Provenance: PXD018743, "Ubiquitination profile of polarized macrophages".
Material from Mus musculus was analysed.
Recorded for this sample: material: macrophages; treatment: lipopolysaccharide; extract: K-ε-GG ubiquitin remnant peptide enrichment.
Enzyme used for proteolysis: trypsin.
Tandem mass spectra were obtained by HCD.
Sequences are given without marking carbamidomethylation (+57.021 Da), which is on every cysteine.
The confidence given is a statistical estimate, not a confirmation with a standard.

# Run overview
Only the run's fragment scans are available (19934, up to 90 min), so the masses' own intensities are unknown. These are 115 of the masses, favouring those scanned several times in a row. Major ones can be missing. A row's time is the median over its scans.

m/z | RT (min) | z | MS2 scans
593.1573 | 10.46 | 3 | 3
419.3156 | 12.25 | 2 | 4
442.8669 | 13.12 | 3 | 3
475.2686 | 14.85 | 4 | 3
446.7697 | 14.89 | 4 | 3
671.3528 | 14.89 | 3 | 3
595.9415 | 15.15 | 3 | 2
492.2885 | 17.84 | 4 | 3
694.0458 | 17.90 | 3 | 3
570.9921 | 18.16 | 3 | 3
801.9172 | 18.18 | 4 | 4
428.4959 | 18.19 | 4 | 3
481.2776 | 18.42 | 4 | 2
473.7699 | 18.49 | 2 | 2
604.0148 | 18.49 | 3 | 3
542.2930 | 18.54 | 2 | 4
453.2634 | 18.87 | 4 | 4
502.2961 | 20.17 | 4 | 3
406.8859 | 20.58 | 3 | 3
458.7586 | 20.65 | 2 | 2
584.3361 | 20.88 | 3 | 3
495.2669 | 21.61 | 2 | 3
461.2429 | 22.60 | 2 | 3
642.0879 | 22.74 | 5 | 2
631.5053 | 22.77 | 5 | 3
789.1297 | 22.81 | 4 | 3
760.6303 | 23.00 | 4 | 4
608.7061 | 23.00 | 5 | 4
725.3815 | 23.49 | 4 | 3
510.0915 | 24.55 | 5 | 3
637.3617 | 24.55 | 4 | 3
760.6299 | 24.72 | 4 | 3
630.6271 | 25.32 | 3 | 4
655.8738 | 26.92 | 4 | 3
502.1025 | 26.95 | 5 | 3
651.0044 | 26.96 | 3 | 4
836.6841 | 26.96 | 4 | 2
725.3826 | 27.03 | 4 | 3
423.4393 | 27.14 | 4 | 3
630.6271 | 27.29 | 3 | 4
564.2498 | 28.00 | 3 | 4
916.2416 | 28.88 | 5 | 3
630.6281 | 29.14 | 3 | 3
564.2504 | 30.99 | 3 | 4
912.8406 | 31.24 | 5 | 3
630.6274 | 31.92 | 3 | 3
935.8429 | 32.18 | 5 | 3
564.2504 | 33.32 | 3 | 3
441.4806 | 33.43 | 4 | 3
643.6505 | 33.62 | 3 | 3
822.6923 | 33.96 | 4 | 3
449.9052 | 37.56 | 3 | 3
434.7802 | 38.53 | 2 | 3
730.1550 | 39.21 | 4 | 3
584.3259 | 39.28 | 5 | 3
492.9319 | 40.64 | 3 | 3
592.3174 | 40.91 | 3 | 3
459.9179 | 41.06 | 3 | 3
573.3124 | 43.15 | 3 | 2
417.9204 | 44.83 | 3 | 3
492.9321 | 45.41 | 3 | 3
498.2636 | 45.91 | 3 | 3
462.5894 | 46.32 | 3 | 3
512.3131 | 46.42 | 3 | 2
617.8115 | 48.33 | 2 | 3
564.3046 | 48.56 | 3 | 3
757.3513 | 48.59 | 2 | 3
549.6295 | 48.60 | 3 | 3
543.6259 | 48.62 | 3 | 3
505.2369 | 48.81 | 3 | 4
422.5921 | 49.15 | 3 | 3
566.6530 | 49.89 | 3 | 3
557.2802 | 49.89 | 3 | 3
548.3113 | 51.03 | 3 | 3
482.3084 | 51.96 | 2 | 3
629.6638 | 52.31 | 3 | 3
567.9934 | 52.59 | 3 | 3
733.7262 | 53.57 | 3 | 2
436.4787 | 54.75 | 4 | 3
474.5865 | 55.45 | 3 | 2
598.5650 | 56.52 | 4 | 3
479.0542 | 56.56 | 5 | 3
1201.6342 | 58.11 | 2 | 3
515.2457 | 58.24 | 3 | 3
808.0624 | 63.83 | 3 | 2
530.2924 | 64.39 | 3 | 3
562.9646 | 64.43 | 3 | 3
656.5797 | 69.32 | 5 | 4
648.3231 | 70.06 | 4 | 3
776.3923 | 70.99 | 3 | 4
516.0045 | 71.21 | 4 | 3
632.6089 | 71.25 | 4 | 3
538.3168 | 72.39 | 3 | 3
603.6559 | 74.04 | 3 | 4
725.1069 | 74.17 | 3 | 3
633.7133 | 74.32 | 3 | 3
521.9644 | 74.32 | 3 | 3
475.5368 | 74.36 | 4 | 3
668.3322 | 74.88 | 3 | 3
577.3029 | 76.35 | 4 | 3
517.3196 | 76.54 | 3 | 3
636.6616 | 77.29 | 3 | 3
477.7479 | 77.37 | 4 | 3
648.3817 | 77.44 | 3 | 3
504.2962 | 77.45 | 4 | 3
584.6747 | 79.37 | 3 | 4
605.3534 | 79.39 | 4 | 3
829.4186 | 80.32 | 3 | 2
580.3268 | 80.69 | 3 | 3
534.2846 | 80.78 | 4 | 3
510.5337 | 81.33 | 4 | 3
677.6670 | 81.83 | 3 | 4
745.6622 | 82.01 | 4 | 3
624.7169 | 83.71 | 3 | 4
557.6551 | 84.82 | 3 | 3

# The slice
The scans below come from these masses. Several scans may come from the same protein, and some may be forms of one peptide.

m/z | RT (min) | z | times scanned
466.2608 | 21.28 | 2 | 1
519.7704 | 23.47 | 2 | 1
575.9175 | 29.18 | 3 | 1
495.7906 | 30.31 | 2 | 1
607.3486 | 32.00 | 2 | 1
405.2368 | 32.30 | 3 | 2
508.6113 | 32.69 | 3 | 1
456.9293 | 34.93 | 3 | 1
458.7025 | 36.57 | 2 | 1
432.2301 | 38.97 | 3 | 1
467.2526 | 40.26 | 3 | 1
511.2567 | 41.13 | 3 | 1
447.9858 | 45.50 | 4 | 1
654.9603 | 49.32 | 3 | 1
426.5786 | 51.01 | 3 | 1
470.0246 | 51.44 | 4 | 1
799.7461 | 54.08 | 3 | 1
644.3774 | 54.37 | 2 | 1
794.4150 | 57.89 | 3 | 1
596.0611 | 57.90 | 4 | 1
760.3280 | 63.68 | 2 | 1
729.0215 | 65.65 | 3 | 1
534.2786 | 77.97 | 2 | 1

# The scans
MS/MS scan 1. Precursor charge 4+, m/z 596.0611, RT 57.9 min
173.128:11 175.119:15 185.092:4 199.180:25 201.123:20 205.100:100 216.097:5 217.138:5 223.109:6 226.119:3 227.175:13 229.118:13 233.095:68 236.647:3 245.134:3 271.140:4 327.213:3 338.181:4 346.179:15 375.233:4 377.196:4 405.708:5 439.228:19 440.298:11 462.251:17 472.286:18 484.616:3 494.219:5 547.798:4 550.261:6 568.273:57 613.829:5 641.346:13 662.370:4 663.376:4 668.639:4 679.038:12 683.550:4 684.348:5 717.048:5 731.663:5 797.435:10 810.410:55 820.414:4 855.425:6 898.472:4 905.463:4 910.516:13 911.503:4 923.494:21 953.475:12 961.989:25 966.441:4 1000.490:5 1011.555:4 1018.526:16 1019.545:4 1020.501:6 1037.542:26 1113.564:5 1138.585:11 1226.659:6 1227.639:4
Potential peptides:
* TMLLGRPPFETTNLK[GG]ETYR [0.99]
Interpreted peaks:
y1+ +R 175.119
y2+ +Y 338.181
y3+ +T 439.228
y4+ +E 568.273
y5+ +K[GG] 810.410
y5++ 405.708
y6+ +L 923.494
y6++ 462.251
y7+ +N 1037.542
y8+ +T 1138.585
y13++ 855.425
y15++ +GR 961.989
y16++ +L 1018.526
y17+++ +L 717.048
b2+ +TM 233.095
b3+ +L 346.179
y4-H2O+ 550.261
y7-NH3+ 1020.501
y15-NH3++ 953.475
b15-H2O++ 898.472
a2+ 205.100
internal LL-CO 199.180
internal TN 216.097
internal ML-CO 217.138
internal LL 227.175
internal ML 245.134
internal LGR 327.213
internal LLGR 440.298

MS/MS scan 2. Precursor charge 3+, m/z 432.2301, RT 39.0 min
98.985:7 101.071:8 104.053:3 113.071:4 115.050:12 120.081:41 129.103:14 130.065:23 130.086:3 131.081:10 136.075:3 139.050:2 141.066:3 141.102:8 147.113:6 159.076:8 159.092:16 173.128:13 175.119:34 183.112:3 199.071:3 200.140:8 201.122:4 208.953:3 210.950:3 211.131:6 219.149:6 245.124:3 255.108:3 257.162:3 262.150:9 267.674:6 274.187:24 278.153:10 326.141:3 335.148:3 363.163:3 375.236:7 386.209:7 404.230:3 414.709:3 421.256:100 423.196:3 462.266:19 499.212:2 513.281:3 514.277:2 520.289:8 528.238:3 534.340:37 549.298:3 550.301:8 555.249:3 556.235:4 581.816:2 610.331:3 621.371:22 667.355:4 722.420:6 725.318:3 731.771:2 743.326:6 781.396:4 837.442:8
Potential peptides:
* QSK[GG]DTSLFVR [0.99]
Interpreted peaks:
y1+ +R 175.119
y2+ +V 274.187
y3+ +F 421.256
y3++ 211.131
y4+ +L 534.340
y4++ 267.674
y5+ +S 621.371
y6+ +T 722.420
y7+ +D 837.442
y2-NH3+ 257.162
y3-NH3+ 404.230
b2-NH3+ 199.071
b4-H2O+ 555.249
b4-NH3+ 556.235
b6-H2O+ 743.326
a1+ 101.071
internal SL-CO 173.128
internal SL-H2O 183.112
internal SL 201.122
Imm-F 120.081

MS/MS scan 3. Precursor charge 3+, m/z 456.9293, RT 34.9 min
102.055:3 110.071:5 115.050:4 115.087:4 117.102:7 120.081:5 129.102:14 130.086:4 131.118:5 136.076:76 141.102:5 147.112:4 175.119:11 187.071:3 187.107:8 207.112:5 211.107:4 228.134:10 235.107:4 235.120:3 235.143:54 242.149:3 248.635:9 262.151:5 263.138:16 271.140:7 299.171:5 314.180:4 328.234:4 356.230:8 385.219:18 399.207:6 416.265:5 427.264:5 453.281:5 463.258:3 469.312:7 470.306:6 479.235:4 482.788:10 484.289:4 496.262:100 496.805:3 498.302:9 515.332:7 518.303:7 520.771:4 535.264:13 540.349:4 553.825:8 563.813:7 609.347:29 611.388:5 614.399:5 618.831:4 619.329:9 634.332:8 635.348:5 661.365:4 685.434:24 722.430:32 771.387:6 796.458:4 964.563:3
Potential peptides:
* VYAAK[GG]IIPHSR [0.99]
Interpreted peaks:
y1+ +R 175.119
y2+ +S 262.151
y3+ +H 399.207
y4+ +P 496.262
y4++ 248.635
y5+ +I 609.347
y6+ +I 722.430
y7+ +K[GG] 964.563
y7++ 482.788
y8++ +A 518.303
y9++ +A 553.825
b2+ +VY 263.138
y4-NH3+ 479.235
a2+ 235.143
internal YA-CO 207.112
internal YA 235.107
internal PH 235.120
internal AK[GG] 314.180
internal K[GG]I-CO 328.234
internal K[GG]I 356.230
internal AAK[GG] 385.219
internal AK[GG]I 427.264
internal K[GG]II 469.312
internal AAK[GG]I 498.302
internal AK[GG]II 540.349
Imm-H 110.071
Imm-Y 136.076

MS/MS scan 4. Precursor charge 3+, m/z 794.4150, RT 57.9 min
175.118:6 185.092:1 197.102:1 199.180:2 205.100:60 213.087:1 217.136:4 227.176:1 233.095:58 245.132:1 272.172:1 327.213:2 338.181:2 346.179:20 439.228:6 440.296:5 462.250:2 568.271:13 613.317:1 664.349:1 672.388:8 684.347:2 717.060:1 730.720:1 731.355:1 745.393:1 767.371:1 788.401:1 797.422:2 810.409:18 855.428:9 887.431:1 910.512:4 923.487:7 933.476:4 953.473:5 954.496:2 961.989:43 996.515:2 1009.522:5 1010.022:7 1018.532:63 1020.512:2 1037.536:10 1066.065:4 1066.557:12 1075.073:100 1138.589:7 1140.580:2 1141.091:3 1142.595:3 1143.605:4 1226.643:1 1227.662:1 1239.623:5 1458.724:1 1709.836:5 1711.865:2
The same neutral mass as scan 1, in a different charge state and at about the same time. The peaks in common include that scan's y5+, y6+, y6++, y7+, y8+, y13++, y15++ and y16++.
Potential peptides:
* TMLLGRPPFETTNLK[GG]ETYR [0.99]
Interpreted peaks:
y1+ +R 175.118
y2+ +Y 338.181
y3+ +T 439.228
y4+ +E 568.271
y5+ +K[GG] 810.409
y6+ +L 923.487
y6++ 462.250
y7+ +N 1037.536
y8+ +T 1138.589
y9+ +T 1239.623
y13+ 1709.836
y13++ 855.428
y14++ +R 933.476
y15++ +G 961.989
y16++ +L 1018.532
y17++ +L 1075.073
y18++ +M 1140.580
b2+ +TM 233.095
b3+ +L 346.179
b6+ +LGR 672.388
b10+ 1142.595
b13+ +TTN 1458.724
y7-NH3+ 1020.512
y15-NH3++ 953.473
y16-H2O++ 1009.522
y16-NH3++ 1010.022
y17-H2O++ 1066.065
y17-NH3++ 1066.557
b9-NH3+ 996.515
b11-H2O++ 613.317
a2+ 205.100
parent-H2O+++ 788.401
internal LL-CO 199.180
internal ML-CO 217.136
internal LL 227.176
internal ML 245.132
internal LGR 327.213
internal LLGR 440.296
y18++ iso1 1141.091
b10+ iso1 1143.605

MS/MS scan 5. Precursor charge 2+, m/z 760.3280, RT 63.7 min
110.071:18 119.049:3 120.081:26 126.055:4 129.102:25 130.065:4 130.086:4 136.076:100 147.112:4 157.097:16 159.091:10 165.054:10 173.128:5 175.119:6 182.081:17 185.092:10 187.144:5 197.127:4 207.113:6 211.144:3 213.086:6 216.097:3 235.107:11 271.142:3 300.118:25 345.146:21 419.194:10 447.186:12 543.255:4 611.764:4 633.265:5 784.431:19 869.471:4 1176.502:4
Potential peptides: no reliable match

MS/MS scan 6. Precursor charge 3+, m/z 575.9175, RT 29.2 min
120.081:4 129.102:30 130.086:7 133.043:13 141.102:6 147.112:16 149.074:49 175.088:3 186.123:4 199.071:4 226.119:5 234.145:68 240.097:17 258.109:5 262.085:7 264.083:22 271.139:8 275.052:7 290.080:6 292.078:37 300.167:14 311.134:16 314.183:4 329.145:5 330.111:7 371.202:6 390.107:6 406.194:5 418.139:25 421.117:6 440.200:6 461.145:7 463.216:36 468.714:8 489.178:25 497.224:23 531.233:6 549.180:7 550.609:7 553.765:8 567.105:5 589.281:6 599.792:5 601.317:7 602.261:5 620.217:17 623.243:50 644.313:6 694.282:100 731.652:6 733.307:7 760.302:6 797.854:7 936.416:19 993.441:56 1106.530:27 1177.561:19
Potential peptides:
* MCEQALGK[GG]ACGGDSK [0.99]
Interpreted peaks:
y1+ +K 147.112
y2+ +S 234.145
y3++ +D 175.088
y4+ +G 406.194
y5+ +G 463.216
y6+ +C 623.243
y7+ +A 694.282
y8+ +K[GG] 936.416
y8++ 468.714
y9+ +G 993.441
y9++ 497.224
y10+ +L 1106.530
y10++ 553.765
y11+ +A 1177.561
y11++ 589.281
y14++ +CEQ 797.854
b2+ +MC 292.078
b3+ +E 421.117
b4+ +Q 549.180
b5+ +A 620.217
b6+ +L 733.307
y1-H2O+ 129.102
y1-NH3+ 130.086
y12-H2O++ 644.313
a2+ 264.083
internal EQ-H2O 240.097
internal EQ 258.109
internal CE-CO 262.085
internal CE 290.080
internal GK[GG] 300.167
internal EQA-H2O 311.134
internal K[GG]A 314.183
internal EQA 329.145
internal GK[GG]A 371.202
internal CGGD 390.107
internal CEQ 418.139
internal CEQA 489.178
internal GK[GG]AC 531.233
Imm-C(cam) 133.043

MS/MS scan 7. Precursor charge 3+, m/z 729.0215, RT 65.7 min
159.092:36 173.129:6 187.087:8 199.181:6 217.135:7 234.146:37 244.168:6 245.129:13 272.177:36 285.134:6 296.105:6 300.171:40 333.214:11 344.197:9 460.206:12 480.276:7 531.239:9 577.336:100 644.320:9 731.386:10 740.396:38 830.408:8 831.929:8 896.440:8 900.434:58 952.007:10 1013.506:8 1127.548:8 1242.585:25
Potential peptides:
* IWCK[GG]QIDNLCYPFVSK [0.99]
Interpreted peaks:
y2+ +SK 234.146
y3+ +V 333.214
y4+ +F 480.276
y5+ +P 577.336
y6+ +Y 740.396
y7+ +C 900.434
y8+ +L 1013.506
y9+ +N 1127.548
y10+ +D 1242.585
b2+ +IW 300.171
b3+ +C 460.206
b5+ +K[GG]Q 830.408
a2+ 272.177
internal PF-CO 217.135
internal PF 245.129
internal PFV 344.197
internal CK[GG]Q 531.239
internal CK[GG]QI 644.320
Imm-W 159.092

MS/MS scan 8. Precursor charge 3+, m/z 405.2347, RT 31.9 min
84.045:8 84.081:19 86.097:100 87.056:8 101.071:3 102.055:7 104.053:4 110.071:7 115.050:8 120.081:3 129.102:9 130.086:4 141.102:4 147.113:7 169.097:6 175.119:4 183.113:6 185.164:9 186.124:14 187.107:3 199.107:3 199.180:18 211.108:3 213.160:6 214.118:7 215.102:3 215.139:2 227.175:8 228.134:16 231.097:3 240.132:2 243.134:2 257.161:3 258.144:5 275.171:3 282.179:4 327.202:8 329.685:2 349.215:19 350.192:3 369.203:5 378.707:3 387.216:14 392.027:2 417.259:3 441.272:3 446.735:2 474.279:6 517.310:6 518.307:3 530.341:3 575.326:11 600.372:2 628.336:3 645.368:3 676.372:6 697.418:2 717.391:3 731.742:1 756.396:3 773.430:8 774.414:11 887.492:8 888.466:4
Potential peptides:
* IIVDPTTGK[GG]R [0.99]
Interpreted peaks:
y1+ +R 175.119
y2+ +K[GG] 417.259
y3+ +G 474.279
y4+ +T 575.326
y5+ +T 676.372
y6+ +P 773.430
y6++ 387.216
y7+ +D 888.466
b2+ +II 227.175
b4+ +VD 441.272
y5-H2O++ 329.685
y6-NH3+ 756.396
y6-NH3++ 378.707
a2+ 199.180
internal IV-CO 185.164
internal VD-CO 187.107
internal PT 199.107
internal IV 213.160
internal VD 215.102
Imm-L/I 86.097

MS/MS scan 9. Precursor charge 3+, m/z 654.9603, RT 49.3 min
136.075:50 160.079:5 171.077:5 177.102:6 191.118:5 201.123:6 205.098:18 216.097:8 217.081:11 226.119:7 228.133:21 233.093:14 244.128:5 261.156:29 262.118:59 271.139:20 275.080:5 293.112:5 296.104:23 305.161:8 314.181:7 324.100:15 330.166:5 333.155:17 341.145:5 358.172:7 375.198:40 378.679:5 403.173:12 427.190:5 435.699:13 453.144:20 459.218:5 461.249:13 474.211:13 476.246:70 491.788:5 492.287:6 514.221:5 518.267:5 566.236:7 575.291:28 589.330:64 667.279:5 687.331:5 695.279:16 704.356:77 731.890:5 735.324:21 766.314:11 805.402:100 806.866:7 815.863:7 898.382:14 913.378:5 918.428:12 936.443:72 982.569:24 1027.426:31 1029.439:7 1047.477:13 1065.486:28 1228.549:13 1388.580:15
Potential peptides:
* GGFAK[GG]CYEMTDLTNNK [0.99]
Interpreted peaks:
y2+ +NK 261.156
y3+ +N 375.198
y4+ +T 476.246
y5+ +L 589.330
y6+ +D 704.356
y7+ +T 805.402
y8+ +M 936.443
y9+ +E 1065.486
y10+ +Y 1228.549
y11+ +C 1388.580
y12++ +K[GG] 815.863
b3+ +GGF 262.118
b4+ +A 333.155
b5+ +K[GG] 575.291
b6+ +C 735.324
b7+ +Y 898.382
b8+ +E 1027.426
b8++ 514.221
y2-NH3+ 244.128
y3-NH3+ 358.172
y4-NH3+ 459.218
y6-NH3+ 687.331
y8-H2O+ 918.428
y9-H2O+ 1047.477
a4+ 305.161
internal GF-CO 177.102
internal GF 205.098
internal TN 216.097
internal TD 217.081
internal MT 233.093
internal YE 293.112
internal CY-CO 296.104
internal AK[GG] 314.181
internal CY 324.100
internal TDL 330.166
internal K[GG]C 403.173
internal CYE 453.144
internal FAK[GG] 461.249
internal AK[GG]C 474.211
internal K[GG]CY 566.236
internal K[GG]CYE 695.279
Imm-Y 136.075

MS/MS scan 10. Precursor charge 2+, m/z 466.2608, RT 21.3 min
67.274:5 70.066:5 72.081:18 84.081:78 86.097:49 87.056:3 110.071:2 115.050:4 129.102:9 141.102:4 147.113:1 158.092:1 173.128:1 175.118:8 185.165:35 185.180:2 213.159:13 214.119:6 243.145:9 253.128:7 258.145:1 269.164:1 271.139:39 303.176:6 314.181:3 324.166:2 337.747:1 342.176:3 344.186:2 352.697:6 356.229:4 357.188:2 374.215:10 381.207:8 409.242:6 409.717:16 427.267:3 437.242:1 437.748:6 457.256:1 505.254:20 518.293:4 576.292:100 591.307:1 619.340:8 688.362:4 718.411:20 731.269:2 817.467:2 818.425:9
Potential peptides:
* LK[GG]AMAGAR [0.99]
Interpreted peaks:
y1+ +R 175.118
y3+ +GA 303.176
y4+ +A 374.215
y5+ +M 505.254
y5++ 253.128
y6+ +A 576.292
y7+ +K[GG] 818.425
y7++ 409.717
b2+ +LK[GG] 356.229
b3+ +A 427.267
y1-NH3+ 158.092
y4-NH3+ 357.188
b4-NH3++ 271.139
parent-H2O++ 457.256
internal K[GG]A 314.181
Imm-L/I 86.097

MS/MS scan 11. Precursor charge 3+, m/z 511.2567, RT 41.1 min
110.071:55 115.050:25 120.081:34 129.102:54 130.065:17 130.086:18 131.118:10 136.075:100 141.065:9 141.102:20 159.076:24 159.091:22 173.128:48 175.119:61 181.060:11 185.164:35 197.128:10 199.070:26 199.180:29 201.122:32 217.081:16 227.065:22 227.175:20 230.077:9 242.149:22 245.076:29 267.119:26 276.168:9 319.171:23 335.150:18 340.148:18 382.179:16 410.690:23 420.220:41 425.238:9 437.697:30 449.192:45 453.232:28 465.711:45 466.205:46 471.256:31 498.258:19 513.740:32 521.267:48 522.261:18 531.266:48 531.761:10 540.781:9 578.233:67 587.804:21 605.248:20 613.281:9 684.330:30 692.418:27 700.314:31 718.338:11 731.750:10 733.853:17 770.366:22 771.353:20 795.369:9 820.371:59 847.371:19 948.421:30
Potential peptides:
* EDLLLQK[GG]ENCR [0.99]
Interpreted peaks:
y1+ +R 175.119
y2+ +C 335.150
y3+ +N 449.192
y4+ +E 578.233
y5+ +K[GG] 820.371
y5++ 410.690
y6+ +Q 948.421
y7++ +L 531.266
y8++ +L 587.804
b2+ +ED 245.076
y6-H2O++ 465.711
y6-NH3++ 466.205
y7-H2O++ 522.261
b2-H2O+ 227.065
b3-H2O+ 340.148
b4-H2O+ 453.232
a2+ 217.081

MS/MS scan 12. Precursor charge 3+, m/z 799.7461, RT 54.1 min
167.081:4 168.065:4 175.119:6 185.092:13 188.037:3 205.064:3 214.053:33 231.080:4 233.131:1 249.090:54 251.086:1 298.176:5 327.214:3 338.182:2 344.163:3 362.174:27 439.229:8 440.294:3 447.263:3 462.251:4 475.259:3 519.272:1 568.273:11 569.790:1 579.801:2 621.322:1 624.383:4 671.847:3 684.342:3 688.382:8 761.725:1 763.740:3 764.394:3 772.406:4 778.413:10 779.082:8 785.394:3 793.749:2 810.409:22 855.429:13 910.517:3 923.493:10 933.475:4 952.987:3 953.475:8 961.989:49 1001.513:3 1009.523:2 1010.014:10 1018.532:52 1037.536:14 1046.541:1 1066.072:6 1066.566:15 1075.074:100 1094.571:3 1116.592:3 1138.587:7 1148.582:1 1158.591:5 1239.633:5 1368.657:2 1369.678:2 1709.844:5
Compared with scan 4, this peptide measures about 15.99 Da heavier. The peaks in common include that scan's y8+, y9+, y13+, y13++, y14++, y15++, y16++ and y17++. Moved by the same mass, divided by the ion's charge: scan 4's b2+ to 249.090, b3+ to 362.174, b6+ to 688.382, b10+ to 1158.591, y18++ to 1148.582.
Potential peptides:
* TM[Oxidation]LLGRPPFETTNLK[GG]ETYR [0.99]
Interpreted peaks:
y1+ +R 175.119
y2+ +Y 338.182
y3+ +T 439.229
y4+ +E 568.273
y5+ +K[GG] 810.409
y6+ +L 923.493
y6++ 462.251
y7+ +N 1037.536
y7++ 519.272
y8+ +T 1138.587
y8++ 569.790
y9+ +T 1239.633
y10+ +E 1368.657
y13+ +PPF 1709.844
y13++ 855.429
y14++ +R 933.475
y15++ +G 961.989
y16++ +L 1018.532
y17++ +L 1075.074
y18++ +M[Oxidation] 1148.582
b2+ +TM[Oxidation] 249.090
b3+ +L 362.174
b4+ +L 475.259
b6+ +GR 688.382
b10+ 1158.591
b10++ 579.801
y15-H2O++ 952.987
y15-NH3++ 953.475
y16-H2O++ 1009.523
y16-NH3++ 1010.014
y17-H2O++ 1066.072
y17-NH3++ 1066.566
y18-CH4SO++ 1116.592
b2-CH4SO+ 185.092
b2-H2O+ 231.080
b3-CH4SO+ 298.176
b3-H2O+ 344.163
b6-CH4SO+ 624.383
b11-H2O++ 621.322
b12-H2O++ 671.847
a4+ 447.263
parent-CH4SO+++ 778.413
parent-H2O+++ 793.749
internal LGR 327.214
internal LLGR 440.294

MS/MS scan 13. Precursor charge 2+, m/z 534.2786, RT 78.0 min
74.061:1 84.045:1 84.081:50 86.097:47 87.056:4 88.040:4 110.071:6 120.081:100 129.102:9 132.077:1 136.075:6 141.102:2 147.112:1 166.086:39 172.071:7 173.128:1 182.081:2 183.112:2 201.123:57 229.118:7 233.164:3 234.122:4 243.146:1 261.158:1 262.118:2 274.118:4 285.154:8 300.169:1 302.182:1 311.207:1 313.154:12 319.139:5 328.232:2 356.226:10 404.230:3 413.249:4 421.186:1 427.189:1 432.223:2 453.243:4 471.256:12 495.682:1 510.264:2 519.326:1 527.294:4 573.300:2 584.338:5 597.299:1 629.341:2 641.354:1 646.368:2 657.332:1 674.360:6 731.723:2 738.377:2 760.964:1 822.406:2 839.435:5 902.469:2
Potential peptides:
* DLK[GG]LGNFF [0.99]
Interpreted peaks:
y1+ +F 166.086
y2+ +F 313.154
y3+ +N 427.189
y5+ +LG 597.299
y6+ +K[GG] 839.435
b2+ +DL 229.118
b3+ +K[GG] 471.256
b4+ +L 584.338
b5+ +G 641.354
b7+ +NF 902.469
y6-NH3+ 822.406
b3-H2O+ 453.243
b6-NH3+ 738.377
a1+ 88.040
a2+ 201.123
internal GN 172.071
internal NF-CO 234.122
internal NF 262.118
internal LGN 285.154
internal GNF 319.139
internal LK[GG]-CO 328.232
internal LK[GG] 356.226
internal K[GG]LG 413.249
internal LGNF 432.223
internal K[GG]LGN 527.294
Imm-L/I 86.097
Imm-N 87.056
Imm-F 120.081

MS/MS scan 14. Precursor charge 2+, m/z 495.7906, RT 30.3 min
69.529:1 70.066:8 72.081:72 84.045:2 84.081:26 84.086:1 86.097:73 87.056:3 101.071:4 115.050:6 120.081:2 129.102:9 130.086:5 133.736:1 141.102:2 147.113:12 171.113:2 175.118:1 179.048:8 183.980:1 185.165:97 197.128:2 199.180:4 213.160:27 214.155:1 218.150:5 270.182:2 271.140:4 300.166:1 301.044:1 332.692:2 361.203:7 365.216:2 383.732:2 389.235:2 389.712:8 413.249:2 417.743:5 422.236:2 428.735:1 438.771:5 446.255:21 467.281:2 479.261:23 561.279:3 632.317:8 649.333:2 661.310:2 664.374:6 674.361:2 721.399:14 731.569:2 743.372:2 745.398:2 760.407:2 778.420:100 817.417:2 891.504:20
Potential peptides:
* VLGK[GG]GGFAK [0.99]
Interpreted peaks:
y1+ +K 147.113
y2+ +A 218.150
y3+ +F 365.216
y4+ +G 422.236
y5+ +G 479.261
y6+ +K[GG] 721.399
y6++ 361.203
y7+ +G 778.420
y7++ 389.712
y8+ +L 891.504
y8++ 446.255
b2+ +VL 213.160
b3+ +G 270.182
y1-H2O+ 129.102
y1-NH3+ 130.086
a2+ 185.165
internal GG-CO 87.056
internal GG 115.050
internal LG 171.113
internal GK[GG] 300.166
internal LGK[GG] 413.249
Imm-V 72.081
Imm-K-NH3 84.081
Imm-L/I 86.097
Imm-F 120.081

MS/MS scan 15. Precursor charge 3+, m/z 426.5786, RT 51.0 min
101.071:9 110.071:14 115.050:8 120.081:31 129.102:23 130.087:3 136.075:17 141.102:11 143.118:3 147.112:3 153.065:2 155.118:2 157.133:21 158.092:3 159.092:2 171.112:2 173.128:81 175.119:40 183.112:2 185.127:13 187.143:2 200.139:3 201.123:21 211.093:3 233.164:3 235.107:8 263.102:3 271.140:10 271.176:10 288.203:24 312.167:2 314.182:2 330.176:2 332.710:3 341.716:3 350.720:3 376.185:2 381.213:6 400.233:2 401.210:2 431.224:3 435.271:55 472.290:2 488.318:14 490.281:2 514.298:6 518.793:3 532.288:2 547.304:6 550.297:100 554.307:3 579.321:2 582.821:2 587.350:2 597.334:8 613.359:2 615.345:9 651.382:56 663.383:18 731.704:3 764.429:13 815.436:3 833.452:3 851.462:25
Potential peptides:
* IAK[GG]STLDFIR [0.99]
Interpreted peaks:
y1+ +R 175.119
y2+ +I 288.203
y3+ +F 435.271
y4+ +D 550.297
y5+ +L 663.383
y6+ +T 764.429
y7+ +S 851.462
y8++ +K[GG] 547.304
y9++ +A 582.821
b2+ +IA 185.127
b4+ +K[GG]S 514.298
b5+ +T 615.345
y1-NH3+ 158.092
y2-NH3+ 271.176
y4-H2O+ 532.288
y7-H2O+ 833.452
b5-H2O+ 597.334
a2+ 157.133
a5+ 587.350
internal DF-CO 235.107
internal DF 263.102
internal K[GG]S-H2O 312.167
internal AK[GG] 314.182
internal K[GG]S 330.176
internal LDF 376.185
internal K[GG]ST 431.224
Imm-F 120.081

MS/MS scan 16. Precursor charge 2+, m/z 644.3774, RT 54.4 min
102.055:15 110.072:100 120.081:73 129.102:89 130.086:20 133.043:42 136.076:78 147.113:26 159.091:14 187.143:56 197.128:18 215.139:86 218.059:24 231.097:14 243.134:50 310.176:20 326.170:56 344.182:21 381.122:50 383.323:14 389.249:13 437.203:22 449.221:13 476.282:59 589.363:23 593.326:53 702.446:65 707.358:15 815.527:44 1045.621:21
Potential peptides:
* ELTELLLSK[GG]K [0.99]
Interpreted peaks:
y1+ +K 147.113
y2+ +K[GG] 389.249
y3+ +S 476.282
y4+ +L 589.363
y5+ +L 702.446
y6+ +L 815.527
y8+ +TE 1045.621
b2+ +EL 243.134
b3+ +T 344.182
y1-H2O+ 129.102
y1-NH3+ 130.086
b3-H2O+ 326.170
a1+ 102.055
a2+ 215.139
internal TE 231.097

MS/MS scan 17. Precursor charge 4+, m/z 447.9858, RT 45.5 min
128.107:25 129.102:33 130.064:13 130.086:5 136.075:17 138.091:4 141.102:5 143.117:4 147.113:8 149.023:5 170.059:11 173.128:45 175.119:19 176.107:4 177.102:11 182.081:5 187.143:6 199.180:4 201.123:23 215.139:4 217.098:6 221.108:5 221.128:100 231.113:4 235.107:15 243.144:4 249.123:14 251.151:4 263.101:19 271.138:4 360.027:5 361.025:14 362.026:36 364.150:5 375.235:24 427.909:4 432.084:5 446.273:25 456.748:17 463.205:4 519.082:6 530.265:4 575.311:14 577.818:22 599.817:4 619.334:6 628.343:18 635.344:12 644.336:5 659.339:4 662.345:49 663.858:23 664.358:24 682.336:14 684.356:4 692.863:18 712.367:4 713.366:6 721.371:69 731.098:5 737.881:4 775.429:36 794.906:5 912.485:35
Potential peptides:
* VTFDATK[GG]HLSEASIR [0.99]
Interpreted peaks:
y1+ +R 175.119
y3+ +SI 375.235
y4+ +A 446.273
y5+ +E 575.311
y6+ +S 662.345
y7+ +L 775.429
y8+ +H 912.485
y8++ 456.748
y9++ +K[GG] 577.818
y10++ +T 628.343
y11++ +A 663.858
y12++ +D 721.371
y13++ +F 794.906
b2+ +VT 201.123
y6-H2O+ 644.336
y10-H2O++ 619.334
y12-H2O++ 712.367
a2+ 173.128
internal TF-CO 221.128
internal TF-H2O 231.113
internal FD-CO 235.107
internal TF 249.123
internal HL 251.151
internal FD 263.101
internal TFD 364.150
y11++ iso1 664.358

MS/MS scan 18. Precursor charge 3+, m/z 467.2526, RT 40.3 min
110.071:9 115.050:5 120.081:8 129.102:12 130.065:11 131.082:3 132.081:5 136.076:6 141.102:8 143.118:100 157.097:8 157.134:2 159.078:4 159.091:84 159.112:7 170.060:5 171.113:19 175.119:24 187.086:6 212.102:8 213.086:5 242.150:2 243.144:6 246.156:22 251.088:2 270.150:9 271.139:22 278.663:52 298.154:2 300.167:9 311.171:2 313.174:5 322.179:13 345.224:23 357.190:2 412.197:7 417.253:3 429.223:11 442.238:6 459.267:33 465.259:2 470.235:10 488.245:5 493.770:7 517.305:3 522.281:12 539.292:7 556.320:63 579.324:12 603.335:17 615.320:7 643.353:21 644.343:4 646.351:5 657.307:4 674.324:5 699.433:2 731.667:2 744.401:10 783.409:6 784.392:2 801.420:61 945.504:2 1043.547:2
Potential peptides:
* GLWK[GG]GTSPNVAR [0.99]
Interpreted peaks:
y1+ +R 175.119
y2+ +A 246.156
y3+ +V 345.224
y4+ +N 459.267
y5+ +P 556.320
y5++ 278.663
y6+ +S 643.353
y6++ 322.179
y7+ +T 744.401
y8+ +G 801.420
y9++ +K[GG] 522.281
y10++ +W 615.320
b2+ +GL 171.113
b3+ +W 357.190
b4++ +K[GG] 300.167
y4-NH3+ 442.238
y5-NH3+ 539.292
y5-NH3++ 270.150
y6-H2O++ 313.174
y8-H2O+ 783.409
y8-NH3+ 784.392
a2+ 143.118
internal GT-CO 131.082
internal GT 159.078
internal PN 212.102
internal PNV 311.171
internal WK[GG] 429.223
internal K[GG]GTS 488.245
Imm-W 159.091

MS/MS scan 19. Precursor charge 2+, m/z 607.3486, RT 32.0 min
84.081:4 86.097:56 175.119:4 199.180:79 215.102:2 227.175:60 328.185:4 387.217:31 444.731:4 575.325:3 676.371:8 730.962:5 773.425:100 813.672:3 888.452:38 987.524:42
Same neutral mass as scan 8, in a different charge state and at about the same time. Shared peaks include that scan's b2+, y1+, y4+, y5+, y6+, y6++ and y7+.
Potential peptides:
* IIVDPTTGK[GG]R [0.99]
Interpreted peaks:
y1+ +R 175.119
y4+ +TGK[GG] 575.325
y5+ +T 676.371
y6+ +P 773.425
y6++ 387.217
y7+ +D 888.452
y7++ 444.731
y8+ +V 987.524
b2+ +II 227.175
a2+ 199.180
internal VD 215.102
internal IVD 328.185
Imm-L/I 86.097

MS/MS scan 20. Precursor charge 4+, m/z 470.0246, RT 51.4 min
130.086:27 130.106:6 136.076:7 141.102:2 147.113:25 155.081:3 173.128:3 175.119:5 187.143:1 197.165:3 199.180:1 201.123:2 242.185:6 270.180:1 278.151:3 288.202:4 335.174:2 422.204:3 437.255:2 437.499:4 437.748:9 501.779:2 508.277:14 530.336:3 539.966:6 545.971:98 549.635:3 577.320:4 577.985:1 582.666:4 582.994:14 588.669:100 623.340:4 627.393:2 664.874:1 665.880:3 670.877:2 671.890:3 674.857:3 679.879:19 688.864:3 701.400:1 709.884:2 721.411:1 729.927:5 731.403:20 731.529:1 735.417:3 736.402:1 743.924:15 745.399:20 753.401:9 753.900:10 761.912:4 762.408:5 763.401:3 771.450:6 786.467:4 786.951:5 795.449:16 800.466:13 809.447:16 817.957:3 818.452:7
Potential peptides:
* IKISFRVNREIVSGMK [0.90]
Interpreted peaks:
y1+ +K 147.113
y2+ +M 278.151
y3+ +G 335.174
y4+ +S 422.204
y7+ +EIV 763.401
y13++ 761.912
y13+++ 508.277
y14++ +I 818.452
y14+++ 545.971
y15+++ +K 588.669
b2+ +IK 242.185
b14++ 800.466
y1-NH3+ 130.086
y12-NH3++ 709.884
y13-NH3++ 753.401
y14-H2O++ 809.447
internal IS-CO 173.128
internal IS 201.123
y13-NH3++ iso1 753.900
y13++ iso1 762.408

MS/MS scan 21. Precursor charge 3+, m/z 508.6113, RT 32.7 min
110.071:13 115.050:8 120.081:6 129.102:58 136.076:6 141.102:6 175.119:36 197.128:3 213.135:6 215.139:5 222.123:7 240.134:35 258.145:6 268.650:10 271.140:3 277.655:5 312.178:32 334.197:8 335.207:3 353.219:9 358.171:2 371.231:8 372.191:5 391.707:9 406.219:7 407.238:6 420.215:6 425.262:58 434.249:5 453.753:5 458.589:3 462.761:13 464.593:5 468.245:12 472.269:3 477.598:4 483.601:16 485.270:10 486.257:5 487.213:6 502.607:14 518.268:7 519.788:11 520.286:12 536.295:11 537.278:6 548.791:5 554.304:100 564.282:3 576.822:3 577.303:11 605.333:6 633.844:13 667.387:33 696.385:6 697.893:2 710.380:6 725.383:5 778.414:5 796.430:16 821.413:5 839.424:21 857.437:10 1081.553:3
Potential peptides:
* EKIDK[GG]EIELHR [0.99]
Interpreted peaks:
y1+ +R 175.119
y2+ +H 312.178
y3+ +L 425.262
y3++ 213.135
y4+ +E 554.304
y4++ 277.655
y5+ +I 667.387
y5++ 334.197
y6+ +E 796.430
y7++ +K[GG] 519.788
y8++ +D 577.303
y9++ +I 633.844
y10++ +K 697.893
b2+ +EK 258.145
b3+ +I 371.231
b4+ +D 486.257
b6+ +K[GG]E 857.437
y4-H2O+ 536.295
y4-NH3+ 537.278
y4-H2O++ 268.650
y6-H2O+ 778.414
b2-H2O+ 240.134
b3-H2O+ 353.219
b4-H2O+ 468.245
b5-H2O+ 710.380
b6-H2O+ 839.424
b6-H2O++ 420.215
b8-H2O+ 1081.553
parent-H2O+++ 502.607
internal DK[GG] 358.171
internal K[GG]E 372.191
internal K[GG]EI 485.270
internal DK[GG]E 487.213
Imm-H 110.071
y7++ iso1 520.286

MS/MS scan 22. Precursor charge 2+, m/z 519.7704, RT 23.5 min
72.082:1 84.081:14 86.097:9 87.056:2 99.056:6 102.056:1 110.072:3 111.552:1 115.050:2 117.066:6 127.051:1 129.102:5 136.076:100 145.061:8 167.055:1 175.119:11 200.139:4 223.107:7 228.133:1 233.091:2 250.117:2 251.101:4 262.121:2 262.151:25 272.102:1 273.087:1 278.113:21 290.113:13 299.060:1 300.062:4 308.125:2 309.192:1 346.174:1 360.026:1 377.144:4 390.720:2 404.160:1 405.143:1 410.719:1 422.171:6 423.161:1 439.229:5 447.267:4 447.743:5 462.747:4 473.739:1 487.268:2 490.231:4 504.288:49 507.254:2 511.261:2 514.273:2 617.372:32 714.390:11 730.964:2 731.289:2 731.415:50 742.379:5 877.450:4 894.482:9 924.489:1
Potential peptides:
* GSYNIK[GG]SR [0.99]
Interpreted peaks:
y1+ +R 175.119
y2+ +S 262.151
y3+ +K[GG] 504.288
y4+ +I 617.372
y4++ 309.192
y5+ +N 731.415
y6+ +Y 894.482
y6++ 447.743
b2+ +GS 145.061
b3+ +Y 308.125
b4+ +N 422.171
y5-NH3+ 714.390
y6-NH3+ 877.450
y6-NH3++ 439.229
b2-H2O+ 127.051
b3-H2O+ 290.113
b4-H2O+ 404.160
b4-NH3+ 405.143
a2+ 117.066
parent-NH3++ 511.261
internal NI-CO 200.139
internal SY-CO 223.107
internal NI 228.133
internal SY-H2O 233.091
internal YN-CO 250.117
internal SY 251.101
internal YN 278.113
Imm-L/I 86.097
Imm-N 87.056
Imm-Y 136.076

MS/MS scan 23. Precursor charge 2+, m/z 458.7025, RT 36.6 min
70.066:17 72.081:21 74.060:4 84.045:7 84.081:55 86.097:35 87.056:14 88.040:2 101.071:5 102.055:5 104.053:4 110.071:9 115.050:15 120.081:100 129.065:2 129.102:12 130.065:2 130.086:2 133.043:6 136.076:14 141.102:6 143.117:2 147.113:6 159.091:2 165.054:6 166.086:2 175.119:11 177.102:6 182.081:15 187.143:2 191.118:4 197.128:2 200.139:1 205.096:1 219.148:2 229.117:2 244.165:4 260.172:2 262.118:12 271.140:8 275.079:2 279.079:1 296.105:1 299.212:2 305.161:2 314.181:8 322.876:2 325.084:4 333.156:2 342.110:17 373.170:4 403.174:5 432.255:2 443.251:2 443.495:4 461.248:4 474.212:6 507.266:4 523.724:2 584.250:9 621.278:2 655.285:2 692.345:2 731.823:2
Compared with scan 9, the neutral mass is about 1046.47 Da lighter. Shared peaks include that scan's b3+ and b4+. Shifted by that mass: scan 9's y10+ to 182.081 (y1+ here), y11+ to 342.110 (y2+ here).
Potential peptides:
* GGFAK[GG]CY [0.98]
Interpreted peaks:
y1+ +Y 182.081
y2+ +C 342.110
y3+ +K[GG] 584.250
y4+ +A 655.285
b2+ +GG 115.050
b3+ +F 262.118
b4+ +A 333.156
a2+ 87.056
a4+ 305.161
internal FAK[GG] 461.248
internal AK[GG]C 474.212
internal FAK[GG]C 621.278
Imm-F 120.081
Imm-C(cam) 133.043
Imm-Y 136.076

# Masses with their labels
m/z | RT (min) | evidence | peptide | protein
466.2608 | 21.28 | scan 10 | LK[GG]AMAGAR | Akap17a
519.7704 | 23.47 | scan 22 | GSYNIK[GG]SR | Arhgdia
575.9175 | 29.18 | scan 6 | MCEQALGK[GG]ACGGDSK | Plk2
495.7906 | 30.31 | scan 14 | VLGK[GG]GGFAK | Plk2
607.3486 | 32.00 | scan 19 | IIVDPTTGK[GG]R | Plk2
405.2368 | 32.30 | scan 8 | IIVDPTTGK[GG]R | Plk2
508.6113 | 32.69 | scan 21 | EKIDK[GG]EIELHR | Plk2
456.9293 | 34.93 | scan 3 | VYAAK[GG]IIPHSR | Plk2
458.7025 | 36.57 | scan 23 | GGFAK[GG]CY | Plk2
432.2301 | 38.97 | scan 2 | QSK[GG]DTSLFVR | Samd9l
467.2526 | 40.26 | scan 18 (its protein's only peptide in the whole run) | GLWK[GG]GTSPNVAR | Ucp2 (rests on one peptide)
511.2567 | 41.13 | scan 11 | EDLLLQK[GG]ENCR | Samd9l
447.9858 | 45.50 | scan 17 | VTFDATK[GG]HLSEASIR | Akap17a
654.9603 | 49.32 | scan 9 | GGFAK[GG]CYEMTDLTNNK | Plk2
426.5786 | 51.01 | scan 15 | IAK[GG]STLDFIR | Akap17a
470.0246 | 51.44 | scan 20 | IKISFRVNREIVSGMK | Arhgdia
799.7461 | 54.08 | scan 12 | TM[Oxidation]LLGRPPFETTNLK[GG]ETYR | Plk2
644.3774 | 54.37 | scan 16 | ELTELLLSK[GG]K | Samd9l
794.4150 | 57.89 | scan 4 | TMLLGRPPFETTNLK[GG]ETYR | Plk2
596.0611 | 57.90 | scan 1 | TMLLGRPPFETTNLK[GG]ETYR | Plk2
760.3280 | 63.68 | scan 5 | unknown | -
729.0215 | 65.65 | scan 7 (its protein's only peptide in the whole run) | IWCK[GG]QIDNLCYPFVSK | Trem4 (rests on one peptide)
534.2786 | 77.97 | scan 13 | DLK[GG]LGNFF | Plk2 (or a close relative)

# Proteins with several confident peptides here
- Scans 1, 3, 4, 6, 8, 9, 12, 13, 14, 19, 21 and 23: 9 peptides of Serine/threonine-protein kinase PLK2 (Plk2, P53351). These scans cover residues 17-31, 69-78, 84-114, 122-132, 202-209 and 269-287 of its 682 residues. 1 of the peptides could also come from a close relative.
- Scans 2, 11 and 16: 3 peptides of Sterile alpha motif domain-containing protein 9-like (Samd9l, Q69Z37). These scans cover residues 331-340, 1259-1268 and 1292-1302 of its 1561 residues.
- Scans 10, 15 and 17: 3 peptides of A-kinase anchoring protein 17A (Akap17a, A0AAA9WW07). These scans cover residues 55-62, 71-80 and 311-325 of its 717 residues.
- Scans 20 and 22: 2 peptides of Rho GDP-dissociation inhibitor 1 (Arhgdia, Q99PT1). These scans cover residues 112-127 and 173-180 of its 204 residues.